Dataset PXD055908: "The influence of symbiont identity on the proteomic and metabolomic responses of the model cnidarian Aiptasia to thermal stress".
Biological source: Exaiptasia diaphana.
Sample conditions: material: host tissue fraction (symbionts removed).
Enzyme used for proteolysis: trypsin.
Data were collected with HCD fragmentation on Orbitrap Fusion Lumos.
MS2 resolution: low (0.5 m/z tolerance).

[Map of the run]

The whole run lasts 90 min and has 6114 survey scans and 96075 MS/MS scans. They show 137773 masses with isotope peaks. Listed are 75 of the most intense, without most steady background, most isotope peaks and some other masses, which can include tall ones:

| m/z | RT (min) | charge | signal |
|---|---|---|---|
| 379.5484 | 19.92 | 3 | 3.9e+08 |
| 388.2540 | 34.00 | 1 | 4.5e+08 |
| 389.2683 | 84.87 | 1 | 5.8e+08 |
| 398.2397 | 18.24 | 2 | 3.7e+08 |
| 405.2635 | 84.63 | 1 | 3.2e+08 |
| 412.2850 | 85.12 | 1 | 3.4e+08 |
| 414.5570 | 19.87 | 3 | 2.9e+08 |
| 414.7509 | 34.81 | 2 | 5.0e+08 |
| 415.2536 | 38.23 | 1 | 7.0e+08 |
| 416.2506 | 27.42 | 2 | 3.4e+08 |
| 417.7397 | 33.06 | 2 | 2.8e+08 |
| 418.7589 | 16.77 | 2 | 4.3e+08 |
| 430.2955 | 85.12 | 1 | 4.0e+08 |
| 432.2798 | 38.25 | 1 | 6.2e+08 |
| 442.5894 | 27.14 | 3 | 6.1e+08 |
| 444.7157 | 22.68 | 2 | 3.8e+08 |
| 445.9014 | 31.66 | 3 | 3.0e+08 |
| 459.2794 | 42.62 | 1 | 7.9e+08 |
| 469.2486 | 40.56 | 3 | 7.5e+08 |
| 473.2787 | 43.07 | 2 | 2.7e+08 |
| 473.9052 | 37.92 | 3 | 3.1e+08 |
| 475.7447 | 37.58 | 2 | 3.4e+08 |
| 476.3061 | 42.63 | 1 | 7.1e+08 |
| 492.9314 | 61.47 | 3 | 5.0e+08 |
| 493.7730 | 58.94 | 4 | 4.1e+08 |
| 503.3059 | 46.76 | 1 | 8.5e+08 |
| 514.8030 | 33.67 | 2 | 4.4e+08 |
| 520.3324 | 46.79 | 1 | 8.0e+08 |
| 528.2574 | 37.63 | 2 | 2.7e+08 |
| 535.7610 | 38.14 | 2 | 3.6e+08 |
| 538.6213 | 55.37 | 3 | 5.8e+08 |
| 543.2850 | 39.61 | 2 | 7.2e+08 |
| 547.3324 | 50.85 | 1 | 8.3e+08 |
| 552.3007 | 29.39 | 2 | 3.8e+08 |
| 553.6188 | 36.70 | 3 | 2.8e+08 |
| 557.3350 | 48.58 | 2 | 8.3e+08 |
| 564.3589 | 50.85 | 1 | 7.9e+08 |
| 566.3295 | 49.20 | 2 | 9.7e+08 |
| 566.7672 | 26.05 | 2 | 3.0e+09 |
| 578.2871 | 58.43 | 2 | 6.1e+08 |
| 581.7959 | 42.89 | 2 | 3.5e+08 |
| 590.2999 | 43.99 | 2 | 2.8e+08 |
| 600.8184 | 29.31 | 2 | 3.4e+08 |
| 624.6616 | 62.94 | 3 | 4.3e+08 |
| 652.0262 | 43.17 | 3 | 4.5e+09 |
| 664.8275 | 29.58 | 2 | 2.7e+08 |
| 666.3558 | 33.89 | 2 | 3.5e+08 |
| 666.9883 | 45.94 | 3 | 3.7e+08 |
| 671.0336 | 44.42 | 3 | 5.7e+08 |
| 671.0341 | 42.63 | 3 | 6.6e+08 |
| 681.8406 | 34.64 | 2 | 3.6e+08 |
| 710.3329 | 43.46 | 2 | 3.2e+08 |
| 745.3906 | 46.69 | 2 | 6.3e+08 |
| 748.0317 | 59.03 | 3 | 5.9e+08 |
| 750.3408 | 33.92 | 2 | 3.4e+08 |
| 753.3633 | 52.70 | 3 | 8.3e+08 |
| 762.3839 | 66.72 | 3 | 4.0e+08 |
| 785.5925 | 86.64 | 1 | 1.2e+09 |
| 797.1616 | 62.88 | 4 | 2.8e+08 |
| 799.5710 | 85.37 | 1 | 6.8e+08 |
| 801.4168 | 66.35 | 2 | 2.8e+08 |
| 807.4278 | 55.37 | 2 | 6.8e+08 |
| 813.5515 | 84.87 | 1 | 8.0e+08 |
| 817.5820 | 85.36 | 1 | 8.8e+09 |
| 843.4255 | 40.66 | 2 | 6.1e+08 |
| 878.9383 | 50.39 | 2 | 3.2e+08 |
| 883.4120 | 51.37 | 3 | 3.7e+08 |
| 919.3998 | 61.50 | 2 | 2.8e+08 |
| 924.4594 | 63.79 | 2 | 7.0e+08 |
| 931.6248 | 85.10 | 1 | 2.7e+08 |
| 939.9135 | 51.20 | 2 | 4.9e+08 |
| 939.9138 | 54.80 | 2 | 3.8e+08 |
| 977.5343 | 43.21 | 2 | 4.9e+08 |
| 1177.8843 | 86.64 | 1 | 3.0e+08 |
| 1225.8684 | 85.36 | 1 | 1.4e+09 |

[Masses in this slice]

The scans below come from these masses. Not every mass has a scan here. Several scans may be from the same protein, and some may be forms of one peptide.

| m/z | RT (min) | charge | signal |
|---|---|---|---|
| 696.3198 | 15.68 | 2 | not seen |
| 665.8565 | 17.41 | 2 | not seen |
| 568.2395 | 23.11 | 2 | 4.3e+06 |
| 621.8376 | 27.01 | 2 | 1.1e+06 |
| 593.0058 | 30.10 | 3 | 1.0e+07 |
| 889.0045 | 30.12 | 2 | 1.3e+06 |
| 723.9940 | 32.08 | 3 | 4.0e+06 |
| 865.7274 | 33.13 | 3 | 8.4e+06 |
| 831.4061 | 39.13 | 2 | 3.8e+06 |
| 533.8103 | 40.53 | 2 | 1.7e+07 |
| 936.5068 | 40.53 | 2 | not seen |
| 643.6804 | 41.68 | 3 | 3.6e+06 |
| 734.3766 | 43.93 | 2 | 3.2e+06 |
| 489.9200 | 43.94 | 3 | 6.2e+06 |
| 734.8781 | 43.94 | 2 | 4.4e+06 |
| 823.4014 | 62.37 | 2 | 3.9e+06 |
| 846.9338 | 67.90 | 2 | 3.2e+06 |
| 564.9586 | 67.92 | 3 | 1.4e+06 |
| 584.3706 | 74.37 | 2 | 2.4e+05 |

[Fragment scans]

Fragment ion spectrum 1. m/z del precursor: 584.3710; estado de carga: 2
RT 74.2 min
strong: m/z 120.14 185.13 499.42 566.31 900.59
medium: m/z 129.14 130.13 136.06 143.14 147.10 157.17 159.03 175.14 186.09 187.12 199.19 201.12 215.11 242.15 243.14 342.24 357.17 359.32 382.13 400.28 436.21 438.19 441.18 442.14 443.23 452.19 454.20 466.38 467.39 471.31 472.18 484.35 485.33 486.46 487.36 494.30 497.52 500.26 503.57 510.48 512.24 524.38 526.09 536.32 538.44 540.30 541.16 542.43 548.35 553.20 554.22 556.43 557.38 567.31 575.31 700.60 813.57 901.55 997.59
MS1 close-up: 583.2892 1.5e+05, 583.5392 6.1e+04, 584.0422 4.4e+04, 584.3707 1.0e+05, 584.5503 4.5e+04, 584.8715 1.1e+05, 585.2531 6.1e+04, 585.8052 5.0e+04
Labelled peaks: 147.10 is y1 +K, 700.60 is y6, 813.57 is y7 +I, 900.59 is y8 +S, 997.59 is y9 +P, 499.42 is y9 2+, 129.14 is y1-H2O, 242.15 is y2-H2O, 143.14 is a2, 575.31 is precursor-H2O 2+, 901.55 is y8 13C
Plausible peptides:
1. GIPSIVDILLK, probability 95%
From: Uncharacterized protein (A0A913XEL7)

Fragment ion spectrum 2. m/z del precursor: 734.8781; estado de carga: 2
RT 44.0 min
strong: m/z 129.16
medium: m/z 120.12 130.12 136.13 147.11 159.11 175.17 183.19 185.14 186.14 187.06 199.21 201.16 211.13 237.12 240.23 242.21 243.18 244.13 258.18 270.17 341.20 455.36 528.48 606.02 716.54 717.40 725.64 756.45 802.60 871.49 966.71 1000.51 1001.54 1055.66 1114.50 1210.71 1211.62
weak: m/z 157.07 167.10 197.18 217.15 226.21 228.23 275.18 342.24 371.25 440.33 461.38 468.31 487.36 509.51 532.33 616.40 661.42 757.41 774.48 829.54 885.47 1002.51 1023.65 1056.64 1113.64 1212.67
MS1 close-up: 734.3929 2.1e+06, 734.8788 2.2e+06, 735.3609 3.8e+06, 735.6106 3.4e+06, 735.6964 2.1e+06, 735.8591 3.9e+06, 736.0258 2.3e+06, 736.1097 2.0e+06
Labelled peaks: 175.17 is y1 +R, 756.45 is y6, 871.49 is y7 +D, 1000.51 is y8 +E, 1113.64 is y9 +I, 1210.71 is y10 +P, 606.02 is y10 2+, 258.18 is b2 +KE, 468.31 is b4 +PI, 157.07 is y1-H2O, 240.23 is b2-H2O, 440.33 is a4, 725.64 is precursor-H2O 2+, 120.12 is imm F, 136.13 is imm Y, 1001.54 is y8 13C, 1211.62 is y10 13C
Plausible peptides:
1. KEPIEDFYTIGR at M+1, probability 99%
From: Calcium/calmodulin-dependent protein kinase type IV (A0A913Y0W5)

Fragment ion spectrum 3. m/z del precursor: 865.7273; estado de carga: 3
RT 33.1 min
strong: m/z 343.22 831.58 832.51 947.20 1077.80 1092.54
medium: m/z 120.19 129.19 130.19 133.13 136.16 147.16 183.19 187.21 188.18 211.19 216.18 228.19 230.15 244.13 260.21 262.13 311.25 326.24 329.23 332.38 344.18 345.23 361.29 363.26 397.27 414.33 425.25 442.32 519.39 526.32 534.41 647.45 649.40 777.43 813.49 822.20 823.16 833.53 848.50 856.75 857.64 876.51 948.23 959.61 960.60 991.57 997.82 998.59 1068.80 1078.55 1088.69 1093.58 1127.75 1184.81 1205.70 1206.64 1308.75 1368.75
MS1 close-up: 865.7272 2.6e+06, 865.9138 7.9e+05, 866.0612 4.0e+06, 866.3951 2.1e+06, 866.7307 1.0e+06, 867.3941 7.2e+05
Labelled peaks: 147.16 is y1 +K, 260.21 is y2 +L, 361.29 is y3 +T, 519.39 is y5 +GT, 647.45 is y7 +GA, 831.58 is y9 +PS, 959.61 is y10 +K, 1088.69 is y11 +E, 1308.75 is y13 +GY, 947.20 is y18 2+, 997.82 is y19 2+ +T, 1077.80 is y20 2+ +C[+57.0215], 1184.81 is y22 2+ +DV, 228.19 is b2 +LN, 343.22 is b3 +D, 442.32 is b4 +V, 129.19 is y1-H2O, 211.19 is b2-NH3, 326.24 is b3-NH3, 425.25 is b4-NH3, 848.50 is b7-H2O, 414.33 is a4, 136.16 is imm Y, 832.51 is y9 13C, 960.60 is y10 13C
Plausible peptides:
1. LNDVC[+57.0215]TYSC[+57.0215]SSGYEKPSGAGTTLK, probability 99%
From: Sushi, von Willebrand factor type A, EGF and pentraxin domain-containing protein 1-like (A0A913XUV3)

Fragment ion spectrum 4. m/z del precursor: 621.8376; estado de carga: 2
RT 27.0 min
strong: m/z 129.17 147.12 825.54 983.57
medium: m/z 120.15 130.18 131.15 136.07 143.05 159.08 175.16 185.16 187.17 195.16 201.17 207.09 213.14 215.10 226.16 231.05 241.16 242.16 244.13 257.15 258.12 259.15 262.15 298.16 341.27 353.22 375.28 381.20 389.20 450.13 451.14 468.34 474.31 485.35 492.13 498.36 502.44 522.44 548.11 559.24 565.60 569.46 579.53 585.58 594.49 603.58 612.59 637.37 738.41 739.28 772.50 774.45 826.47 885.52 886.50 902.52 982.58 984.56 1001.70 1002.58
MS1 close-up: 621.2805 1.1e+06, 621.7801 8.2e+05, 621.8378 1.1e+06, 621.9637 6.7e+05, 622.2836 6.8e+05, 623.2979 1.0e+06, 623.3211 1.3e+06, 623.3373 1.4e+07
Labelled peaks: 147.12 is y1 +K, 375.28 is y3 +DL, 1001.70 is y8, 242.16 is b2 +LQ, 498.36 is b4 +QQ, 983.57 is b8, 129.17 is y1-H2O, 353.22 is b3-NH3, 984.56 is b8 13C, 1002.58 is y8 13C
Plausible peptides:
1. LQQQQIEDLK, probability 60%
From: Rho GTPase-activating protein 24-like (A0A913WW03), if the peptide is right

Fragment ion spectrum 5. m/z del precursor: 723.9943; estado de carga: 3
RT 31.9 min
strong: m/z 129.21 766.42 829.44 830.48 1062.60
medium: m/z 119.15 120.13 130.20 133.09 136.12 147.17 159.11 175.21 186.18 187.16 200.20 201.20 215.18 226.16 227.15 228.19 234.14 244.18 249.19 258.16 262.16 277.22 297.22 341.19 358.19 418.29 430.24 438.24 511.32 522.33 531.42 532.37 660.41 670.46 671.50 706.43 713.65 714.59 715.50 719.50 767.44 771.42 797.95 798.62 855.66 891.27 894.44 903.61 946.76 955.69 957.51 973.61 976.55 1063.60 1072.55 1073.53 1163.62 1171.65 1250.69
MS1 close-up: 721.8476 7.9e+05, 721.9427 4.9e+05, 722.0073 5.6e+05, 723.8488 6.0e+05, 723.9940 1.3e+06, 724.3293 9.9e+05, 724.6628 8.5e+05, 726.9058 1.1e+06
Labelled peaks: 147.17 is y1 +K, 522.33 is y4 +SC[+57.0215]Q, 766.42 is y6 +PF, 894.44 is y7 +K, 1062.60 is y9 +PA, 1163.62 is y10 +T, 1250.69 is y11 +S, 797.95 is y14 2+ +GTW, 855.66 is y15 2+ +D, 891.27 is y16 2+ +A, 262.16 is b2 +TC[+57.0215], 129.21 is y1-H2O, 258.16 is y2-NH3, 244.18 is b2-H2O, 234.14 is a2, 159.11 is imm W, 767.44 is y6 13C, 1063.60 is y9 13C
Plausible peptides:
1. TC[+57.0215]QADGTWSTPAKPFSC[+57.0215]QK, probability 99%
From: Sushi, von Willebrand factor type A, EGF and pentraxin domain-containing protein 1-like (A0A913XUV3)

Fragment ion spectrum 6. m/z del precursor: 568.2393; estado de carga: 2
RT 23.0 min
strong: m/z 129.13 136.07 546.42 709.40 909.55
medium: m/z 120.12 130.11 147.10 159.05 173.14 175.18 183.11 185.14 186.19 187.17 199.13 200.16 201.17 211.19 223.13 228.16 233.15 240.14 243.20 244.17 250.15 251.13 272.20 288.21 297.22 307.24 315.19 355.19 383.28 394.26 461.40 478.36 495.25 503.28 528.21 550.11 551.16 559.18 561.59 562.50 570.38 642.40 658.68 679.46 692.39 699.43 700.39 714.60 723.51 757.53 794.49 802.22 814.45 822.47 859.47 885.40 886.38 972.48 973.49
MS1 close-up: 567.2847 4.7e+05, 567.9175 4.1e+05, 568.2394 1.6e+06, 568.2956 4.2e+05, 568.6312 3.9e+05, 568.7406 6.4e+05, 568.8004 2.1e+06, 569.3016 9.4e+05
Labelled peaks: 147.10 is y1 +K, 307.24 is y2 +C[+57.0215], 394.26 is y3 +S, 495.25 is y4 +T, 642.40 is y5 +F, 699.43 is y6 +G, 814.45 is y7 +D, 885.40 is y8 +A, 972.48 is y9 +S, 251.13 is b2 +YS, 129.13 is y1-H2O, 233.15 is b2-H2O, 223.13 is a2, 559.18 is precursor-H2O 2+, 120.12 is imm F, 700.39 is y6 13C, 886.38 is y8 13C, 973.49 is y9 13C
Plausible peptides:
1. YSADGFTSC[+57.0215]K, probability 99%
From: Sushi, von Willebrand factor type A, EGF and pentraxin domain-containing protein 1-like (A0A913XUV3)

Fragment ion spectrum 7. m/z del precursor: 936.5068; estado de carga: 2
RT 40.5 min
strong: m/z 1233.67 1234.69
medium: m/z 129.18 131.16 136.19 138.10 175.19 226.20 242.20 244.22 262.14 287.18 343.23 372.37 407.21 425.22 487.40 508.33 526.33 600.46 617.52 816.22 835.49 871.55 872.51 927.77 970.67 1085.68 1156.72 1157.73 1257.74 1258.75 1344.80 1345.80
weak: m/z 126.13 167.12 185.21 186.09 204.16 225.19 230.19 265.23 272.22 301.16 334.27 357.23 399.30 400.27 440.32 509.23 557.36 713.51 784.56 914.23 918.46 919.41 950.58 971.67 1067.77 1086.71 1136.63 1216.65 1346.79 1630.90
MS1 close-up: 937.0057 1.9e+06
Labelled peaks: 244.22 is y2 +PK, 372.37 is y3 +K, 487.40 is y4 +D, 600.46 is y5 +L, 713.51 is y6 +L, 784.56 is y7 +A, 871.55 is y8 +S, 970.67 is y9 +V, 1085.68 is y10 +D, 1156.72 is y11 +A, 1257.74 is y12 +T, 1344.80 is y13 +S, 1630.90 is y16 +TGQ, 816.22 is y16 2+, 242.20 is b2 +LQ, 343.23 is b3 +T, 400.27 is b4 +G, 129.18 is y1-H2O, 226.20 is y2-H2O, 225.19 is b2-NH3, 927.77 is precursor-H2O 2+, 872.51 is y8 13C, 971.67 is y9 13C, 1086.71 is y10 13C, 1157.73 is y11 13C, 1258.75 is y12 13C, 1345.80 is y13 13C
Plausible peptides:
1. LQTGQSTADVSALLDKPK, probability 99%
From: Sushi, von Willebrand factor type A, EGF and pentraxin domain-containing protein 1-like (A0A913XUV3)

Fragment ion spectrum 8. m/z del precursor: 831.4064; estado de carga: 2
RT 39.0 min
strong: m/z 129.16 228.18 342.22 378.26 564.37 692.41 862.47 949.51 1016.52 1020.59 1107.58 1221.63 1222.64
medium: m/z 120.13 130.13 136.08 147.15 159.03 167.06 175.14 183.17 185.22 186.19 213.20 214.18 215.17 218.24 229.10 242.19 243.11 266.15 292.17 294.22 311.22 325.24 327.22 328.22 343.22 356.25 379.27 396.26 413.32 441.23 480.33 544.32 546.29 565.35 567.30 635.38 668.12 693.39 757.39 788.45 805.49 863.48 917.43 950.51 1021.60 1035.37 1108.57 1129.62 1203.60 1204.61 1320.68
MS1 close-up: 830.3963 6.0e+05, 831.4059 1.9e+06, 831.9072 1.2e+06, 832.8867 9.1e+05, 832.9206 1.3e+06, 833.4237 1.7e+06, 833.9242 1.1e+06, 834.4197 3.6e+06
Labelled peaks: 147.15 is y1 +K, 218.24 is y2 +A, 378.26 is y3 +C[+57.0215], 564.37 is y4 +W, 635.38 is y5 +A, 692.41 is y6 +G, 805.49 is y7 +I, 862.47 is y8 +G, 949.51 is y9 +S, 1020.59 is y10 +A, 1107.58 is y11 +S, 1221.63 is y12 +N, 1320.68 is y13 +V, 228.18 is b2 +LN, 342.22 is b3 +N, 441.23 is b4 +V, 129.16 is y1-H2O, 546.29 is y4-H2O, 788.45 is y7-NH3, 1203.60 is y12-H2O, 1204.61 is y12-NH3, 325.24 is b3-NH3, 413.32 is a4, 159.03 is imm W, 565.35 is y4 13C, 693.39 is y6 13C, 863.48 is y8 13C, 950.51 is y9 13C, 1021.60 is y10 13C, 1108.57 is y11 13C, 1222.64 is y12 13C
Plausible peptides:
1. LNNVNSASGIGAWC[+57.0215]AK, probability 99%
From: Sushi, von Willebrand factor type A, EGF and pentraxin domain-containing protein 1-like (A0A913XUV3)

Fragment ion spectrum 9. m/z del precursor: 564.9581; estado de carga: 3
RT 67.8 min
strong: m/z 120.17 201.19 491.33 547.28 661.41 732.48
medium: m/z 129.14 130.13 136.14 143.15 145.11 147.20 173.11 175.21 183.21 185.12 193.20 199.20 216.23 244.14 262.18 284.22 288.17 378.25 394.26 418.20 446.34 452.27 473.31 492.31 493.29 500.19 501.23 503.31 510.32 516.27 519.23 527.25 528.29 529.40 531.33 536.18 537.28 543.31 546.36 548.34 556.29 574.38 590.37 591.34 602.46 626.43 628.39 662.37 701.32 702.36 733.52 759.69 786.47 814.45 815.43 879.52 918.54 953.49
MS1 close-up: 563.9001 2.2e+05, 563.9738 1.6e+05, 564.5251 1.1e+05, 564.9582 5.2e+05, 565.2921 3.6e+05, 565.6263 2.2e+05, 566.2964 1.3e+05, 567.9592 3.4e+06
Labelled peaks: 147.20 is y1 +K, 378.25 is y4 +GSS, 491.33 is y5 +I, 590.37 is y6 +V, 661.41 is y7 +A, 732.48 is y8 +A, 879.52 is y9 +F, 201.19 is b2 +VT, 418.20 is b4 +GC[+57.0215], 701.32 is b7 +PAD, 814.45 is b8 +I, 129.14 is y1-H2O, 473.31 is y5-H2O, 543.31 is b11-H2O 2+, 173.11 is a2, 120.17 is imm F, 492.31 is y5 13C, 662.37 is y7 13C, 815.43 is b8 13C
Plausible peptides:
1. VTGC[+57.0215]PADIFAAVIGSSK, probability 99%
From: Sushi, von Willebrand factor type A, EGF and pentraxin domain-containing protein 1-like (A0A913XUV3)

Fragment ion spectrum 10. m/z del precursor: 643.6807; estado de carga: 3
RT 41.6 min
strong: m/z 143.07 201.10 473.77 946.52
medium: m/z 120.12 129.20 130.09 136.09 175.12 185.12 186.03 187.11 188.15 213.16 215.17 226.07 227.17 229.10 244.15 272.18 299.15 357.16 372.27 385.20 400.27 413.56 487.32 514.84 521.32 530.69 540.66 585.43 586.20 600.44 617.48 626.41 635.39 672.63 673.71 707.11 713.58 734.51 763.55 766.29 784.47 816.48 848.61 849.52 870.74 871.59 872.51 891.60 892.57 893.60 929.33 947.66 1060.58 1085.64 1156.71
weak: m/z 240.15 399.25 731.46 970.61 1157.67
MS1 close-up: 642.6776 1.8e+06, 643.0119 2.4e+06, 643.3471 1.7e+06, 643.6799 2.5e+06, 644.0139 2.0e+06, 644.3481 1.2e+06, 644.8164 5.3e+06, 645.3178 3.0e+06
Relative to scan 7, this peptide measures about 57.02 Da heavier. The peaks in common include that scan's y4, y5, y6, y7, y8, y9, y10 and y11. Moved by the same mass: scan 7's b2 to 299.15, b3 to 400.27.
Labelled peaks: 372.27 is y3 +KPK, 487.32 is y4 +D, 600.44 is y5 +L, 713.58 is y6 +L, 784.47 is y7 +A, 871.59 is y8 +S, 970.61 is y9 +V, 1085.64 is y10 +D, 1156.71 is y11 +A, 299.15 is b2 +[+57.0215]-LQ, 400.27 is b3 +T, 585.43 is b5 +GQ, 129.20 is y1-H2O, 143.07 is a1, 244.15 is y2 or y4 2+
Plausible peptides:
1. [+57.0215]-LQTGQSTADVSALLDKPK, probability 75%
From: Sushi, von Willebrand factor type A, EGF and pentraxin domain-containing protein 1-like (A0A913XUV3), if the peptide is right

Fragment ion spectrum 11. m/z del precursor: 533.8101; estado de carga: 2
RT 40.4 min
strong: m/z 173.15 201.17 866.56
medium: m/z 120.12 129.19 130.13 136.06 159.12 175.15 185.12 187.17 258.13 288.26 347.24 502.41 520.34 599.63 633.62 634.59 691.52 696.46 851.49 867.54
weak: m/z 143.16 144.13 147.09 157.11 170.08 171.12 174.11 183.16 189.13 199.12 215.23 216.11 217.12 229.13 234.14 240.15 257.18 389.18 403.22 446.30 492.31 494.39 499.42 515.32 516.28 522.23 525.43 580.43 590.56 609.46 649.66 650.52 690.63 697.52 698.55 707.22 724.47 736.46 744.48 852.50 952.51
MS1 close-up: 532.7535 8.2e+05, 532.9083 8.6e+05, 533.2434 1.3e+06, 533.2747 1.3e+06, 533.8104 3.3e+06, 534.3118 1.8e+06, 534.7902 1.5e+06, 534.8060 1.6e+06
Labelled peaks: 147.09 is y1 +K, 234.14 is y2 +S, 347.24 is y3 +I, 446.30 is y4 +V, 609.46 is y5 +Y, 696.46 is y6 +S, 866.56 is y8 +GL, 201.17 is b2 +TV, 258.13 is b3 +G, 129.19 is y1-H2O, 216.11 is y2-H2O, 183.16 is b2-H2O, 240.15 is b3-H2O, 173.15 is a2, 136.06 is imm Y, 867.54 is y8 13C
Plausible peptides:
1. TVGLSYVISK, probability 99%
From: Sushi, von Willebrand factor type A, EGF and pentraxin domain-containing protein 1-like (A0A913XUV3)

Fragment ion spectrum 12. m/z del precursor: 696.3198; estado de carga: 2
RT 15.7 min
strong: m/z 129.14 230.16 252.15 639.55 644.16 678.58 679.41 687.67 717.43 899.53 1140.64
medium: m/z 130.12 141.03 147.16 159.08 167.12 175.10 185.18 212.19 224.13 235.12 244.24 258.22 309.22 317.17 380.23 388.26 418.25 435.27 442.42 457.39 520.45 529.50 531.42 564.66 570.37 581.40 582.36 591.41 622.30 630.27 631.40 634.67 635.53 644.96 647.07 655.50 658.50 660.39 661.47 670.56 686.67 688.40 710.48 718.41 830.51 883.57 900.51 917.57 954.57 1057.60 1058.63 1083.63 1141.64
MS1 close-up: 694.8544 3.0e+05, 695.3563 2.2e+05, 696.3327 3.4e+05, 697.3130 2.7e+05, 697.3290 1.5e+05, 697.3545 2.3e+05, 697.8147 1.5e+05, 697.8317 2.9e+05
Labelled peaks: 175.10 is y1 +R, 435.27 is y3 +PY, 710.48 is y5 +KF, 954.57 is y7 +ED, 1083.63 is y8 +E, 1140.64 is y9 +G, 639.55 is y10 2+ +H, 252.15 is b2 +NH, 309.22 is b3 +G, 418.25 is y3-NH3, 235.12 is b2-NH3, 224.13 is a2, 687.67 is precursor-H2O 2+, 1141.64 is y9 13C
Plausible peptides:
1. NHGEEDKFPYR, probability 99%
From: Sushi, von Willebrand factor type A, EGF and pentraxin domain-containing protein 1-like (A0A913XUV3)

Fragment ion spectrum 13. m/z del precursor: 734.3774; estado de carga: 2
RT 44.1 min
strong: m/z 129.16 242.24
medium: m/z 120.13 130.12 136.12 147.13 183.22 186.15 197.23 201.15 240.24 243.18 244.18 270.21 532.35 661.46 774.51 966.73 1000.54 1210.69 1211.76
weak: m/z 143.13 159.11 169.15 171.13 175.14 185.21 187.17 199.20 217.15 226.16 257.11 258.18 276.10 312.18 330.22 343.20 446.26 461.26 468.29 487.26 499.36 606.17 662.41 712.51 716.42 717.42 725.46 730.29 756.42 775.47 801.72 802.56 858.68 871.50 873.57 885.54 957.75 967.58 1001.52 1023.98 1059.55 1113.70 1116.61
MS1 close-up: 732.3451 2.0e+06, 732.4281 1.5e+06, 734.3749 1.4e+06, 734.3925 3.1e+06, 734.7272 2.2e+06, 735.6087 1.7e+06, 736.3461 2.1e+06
Labelled peaks: 175.14 is y1 +R, 446.26 is y4 +TIG, 756.42 is y6 +FY, 871.50 is y7 +D, 1000.54 is y8 +E, 1113.70 is y9 +I, 1210.69 is y10 +P, 258.18 is b2 +KE, 468.29 is b4 +PI, 712.51 is b6 +ED, 240.24 is b2-H2O, 725.46 is precursor-H2O 2+, 120.13 is imm F, 136.12 is imm Y, 1001.52 is y8 13C, 1211.76 is y10 13C
Plausible peptides:
1. KEPIEDFYTIGR, probability 98%
From: Calcium/calmodulin-dependent protein kinase type IV (A0A913Y0W5)

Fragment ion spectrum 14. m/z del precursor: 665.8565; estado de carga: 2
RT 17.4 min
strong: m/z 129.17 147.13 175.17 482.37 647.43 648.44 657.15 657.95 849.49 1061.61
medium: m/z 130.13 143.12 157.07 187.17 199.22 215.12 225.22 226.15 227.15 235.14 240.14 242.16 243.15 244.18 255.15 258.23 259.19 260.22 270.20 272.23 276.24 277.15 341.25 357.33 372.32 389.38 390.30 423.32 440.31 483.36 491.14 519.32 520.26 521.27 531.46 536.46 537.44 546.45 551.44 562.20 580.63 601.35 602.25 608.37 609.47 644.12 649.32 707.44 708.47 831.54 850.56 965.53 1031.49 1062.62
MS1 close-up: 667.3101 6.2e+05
Labelled peaks: 175.17 is y1 +R, 849.49 is y8, 1061.61 is y10 +PD, 531.46 is y10 2+, 270.20 is b2 +RI, 482.37 is b4 +PD, 157.07 is y1-H2O, 831.54 is y8-H2O, 965.53 is b9-NH3, 129.17 is a1, 242.16 is a2, 657.15 is precursor-H2O 2+, 483.36 is b4 13C, 850.56 is y8 13C, 1062.62 is y10 13C
Plausible peptides:
1. RIPDQSLTASSR, probability 90%
From: Sushi, von Willebrand factor type A, EGF and pentraxin domain-containing protein 1-like (A0A913XUV3)

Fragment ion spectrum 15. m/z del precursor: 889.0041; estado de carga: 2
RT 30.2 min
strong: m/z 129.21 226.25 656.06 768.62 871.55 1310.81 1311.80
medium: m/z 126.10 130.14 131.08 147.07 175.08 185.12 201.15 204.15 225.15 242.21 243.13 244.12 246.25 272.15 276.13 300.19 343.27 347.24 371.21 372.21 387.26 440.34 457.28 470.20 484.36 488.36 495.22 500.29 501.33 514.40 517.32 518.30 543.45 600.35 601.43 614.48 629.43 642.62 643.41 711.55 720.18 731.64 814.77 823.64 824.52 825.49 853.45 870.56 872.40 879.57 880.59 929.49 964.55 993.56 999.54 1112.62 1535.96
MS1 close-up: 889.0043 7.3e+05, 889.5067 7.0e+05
Labelled peaks: 147.07 is y1 +K, 246.25 is y2 +V, 347.24 is y3 +T, 543.45 is y5 +PV, 614.48 is y6 +A, 711.55 is y7 +P, 871.55 is y8 +C[+57.0215], 999.54 is y9 +Q, 500.29 is y9 2+, 1112.62 is y10 +I, 1310.81 is y12 +PT, 656.06 is y12 2+, 720.18 is y13 2+ +K, 1535.96 is y14 +P, 768.62 is y14 2+, 242.21 is b2 +IQ, 129.21 is y1-H2O, 225.15 is b2-NH3, 872.40 is y8 13C, 1311.80 is y12 13C
Plausible peptides:
1. IQPKPTIQC[+57.0215]PAPVTVK, probability 99%
From: Sushi, von Willebrand factor type A, EGF and pentraxin domain-containing protein 1-like (A0A913XUV3)

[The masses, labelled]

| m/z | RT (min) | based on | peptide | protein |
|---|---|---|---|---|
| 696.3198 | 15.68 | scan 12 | NHGEEDKFPYR | Sushi, von Willebrand factor type A, EGF and pentraxin domain-containing protein 1-like (A0A913XUV3) |
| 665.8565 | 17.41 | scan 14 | RIPDQSLTASSR | Sushi, von Willebrand factor type A, EGF and pentraxin domain-containing protein 1-like (A0A913XUV3) |
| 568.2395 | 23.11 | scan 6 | YSADGFTSC[+57.0215]K | Sushi, von Willebrand factor type A, EGF and pentraxin domain-containing protein 1-like (A0A913XUV3) |
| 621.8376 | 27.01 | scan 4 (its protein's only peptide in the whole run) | LQQQQIEDLK (uncertain) | Rho GTPase-activating protein 24-like (A0A913WW03), if the peptide is right (rests on one peptide) |
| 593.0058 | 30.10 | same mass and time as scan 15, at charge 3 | IQPKPTIQC[+57.0215]PAPVTVK | Sushi, von Willebrand factor type A, EGF and pentraxin domain-containing protein 1-like (A0A913XUV3) |
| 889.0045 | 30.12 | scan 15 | IQPKPTIQC[+57.0215]PAPVTVK | Sushi, von Willebrand factor type A, EGF and pentraxin domain-containing protein 1-like (A0A913XUV3) |
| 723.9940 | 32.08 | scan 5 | TC[+57.0215]QADGTWSTPAKPFSC[+57.0215]QK | Sushi, von Willebrand factor type A, EGF and pentraxin domain-containing protein 1-like (A0A913XUV3) |
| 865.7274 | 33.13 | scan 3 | LNDVC[+57.0215]TYSC[+57.0215]SSGYEKPSGAGTTLK | Sushi, von Willebrand factor type A, EGF and pentraxin domain-containing protein 1-like (A0A913XUV3) |
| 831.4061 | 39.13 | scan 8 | LNNVNSASGIGAWC[+57.0215]AK | Sushi, von Willebrand factor type A, EGF and pentraxin domain-containing protein 1-like (A0A913XUV3) |
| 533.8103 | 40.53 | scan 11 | TVGLSYVISK | Sushi, von Willebrand factor type A, EGF and pentraxin domain-containing protein 1-like (A0A913XUV3) |
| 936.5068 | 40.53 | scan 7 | LQTGQSTADVSALLDKPK | Sushi, von Willebrand factor type A, EGF and pentraxin domain-containing protein 1-like (A0A913XUV3) |
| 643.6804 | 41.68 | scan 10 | [+57.0215]-LQTGQSTADVSALLDKPK (uncertain) | Sushi, von Willebrand factor type A, EGF and pentraxin domain-containing protein 1-like (A0A913XUV3), if the peptide is right |
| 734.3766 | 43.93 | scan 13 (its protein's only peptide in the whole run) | KEPIEDFYTIGR | Calcium/calmodulin-dependent protein kinase type IV (A0A913Y0W5) (rests on one peptide) |
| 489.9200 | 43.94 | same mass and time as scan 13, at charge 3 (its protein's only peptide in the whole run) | KEPIEDFYTIGR | Calcium/calmodulin-dependent protein kinase type IV (A0A913Y0W5) (rests on one peptide) |
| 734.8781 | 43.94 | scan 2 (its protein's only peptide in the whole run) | KEPIEDFYTIGR at M+1 | Calcium/calmodulin-dependent protein kinase type IV (A0A913Y0W5) (rests on one peptide) |
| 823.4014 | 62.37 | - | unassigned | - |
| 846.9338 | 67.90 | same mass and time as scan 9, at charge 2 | VTGC[+57.0215]PADIFAAVIGSSK | Sushi, von Willebrand factor type A, EGF and pentraxin domain-containing protein 1-like (A0A913XUV3) |
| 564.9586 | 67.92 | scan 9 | VTGC[+57.0215]PADIFAAVIGSSK | Sushi, von Willebrand factor type A, EGF and pentraxin domain-containing protein 1-like (A0A913XUV3) |
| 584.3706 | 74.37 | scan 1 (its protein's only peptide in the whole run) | GIPSIVDILLK | Uncharacterized protein (A0A913XEL7) (rests on one peptide) |

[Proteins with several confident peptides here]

- Scans 3, 5, 6, 7, 8, 9, 11, 12, 14 and 15: 10 peptides of Sushi, von Willebrand factor type A, EGF and pentraxin domain-containing protein 1-like (A0A913XUV3). These scans cover residues 29-40, 52-67, 387-397, 553-576, 639-691, 745-761, 961-970 and 1070-1079 of its 1118 residues. Scan 10 may belong here too.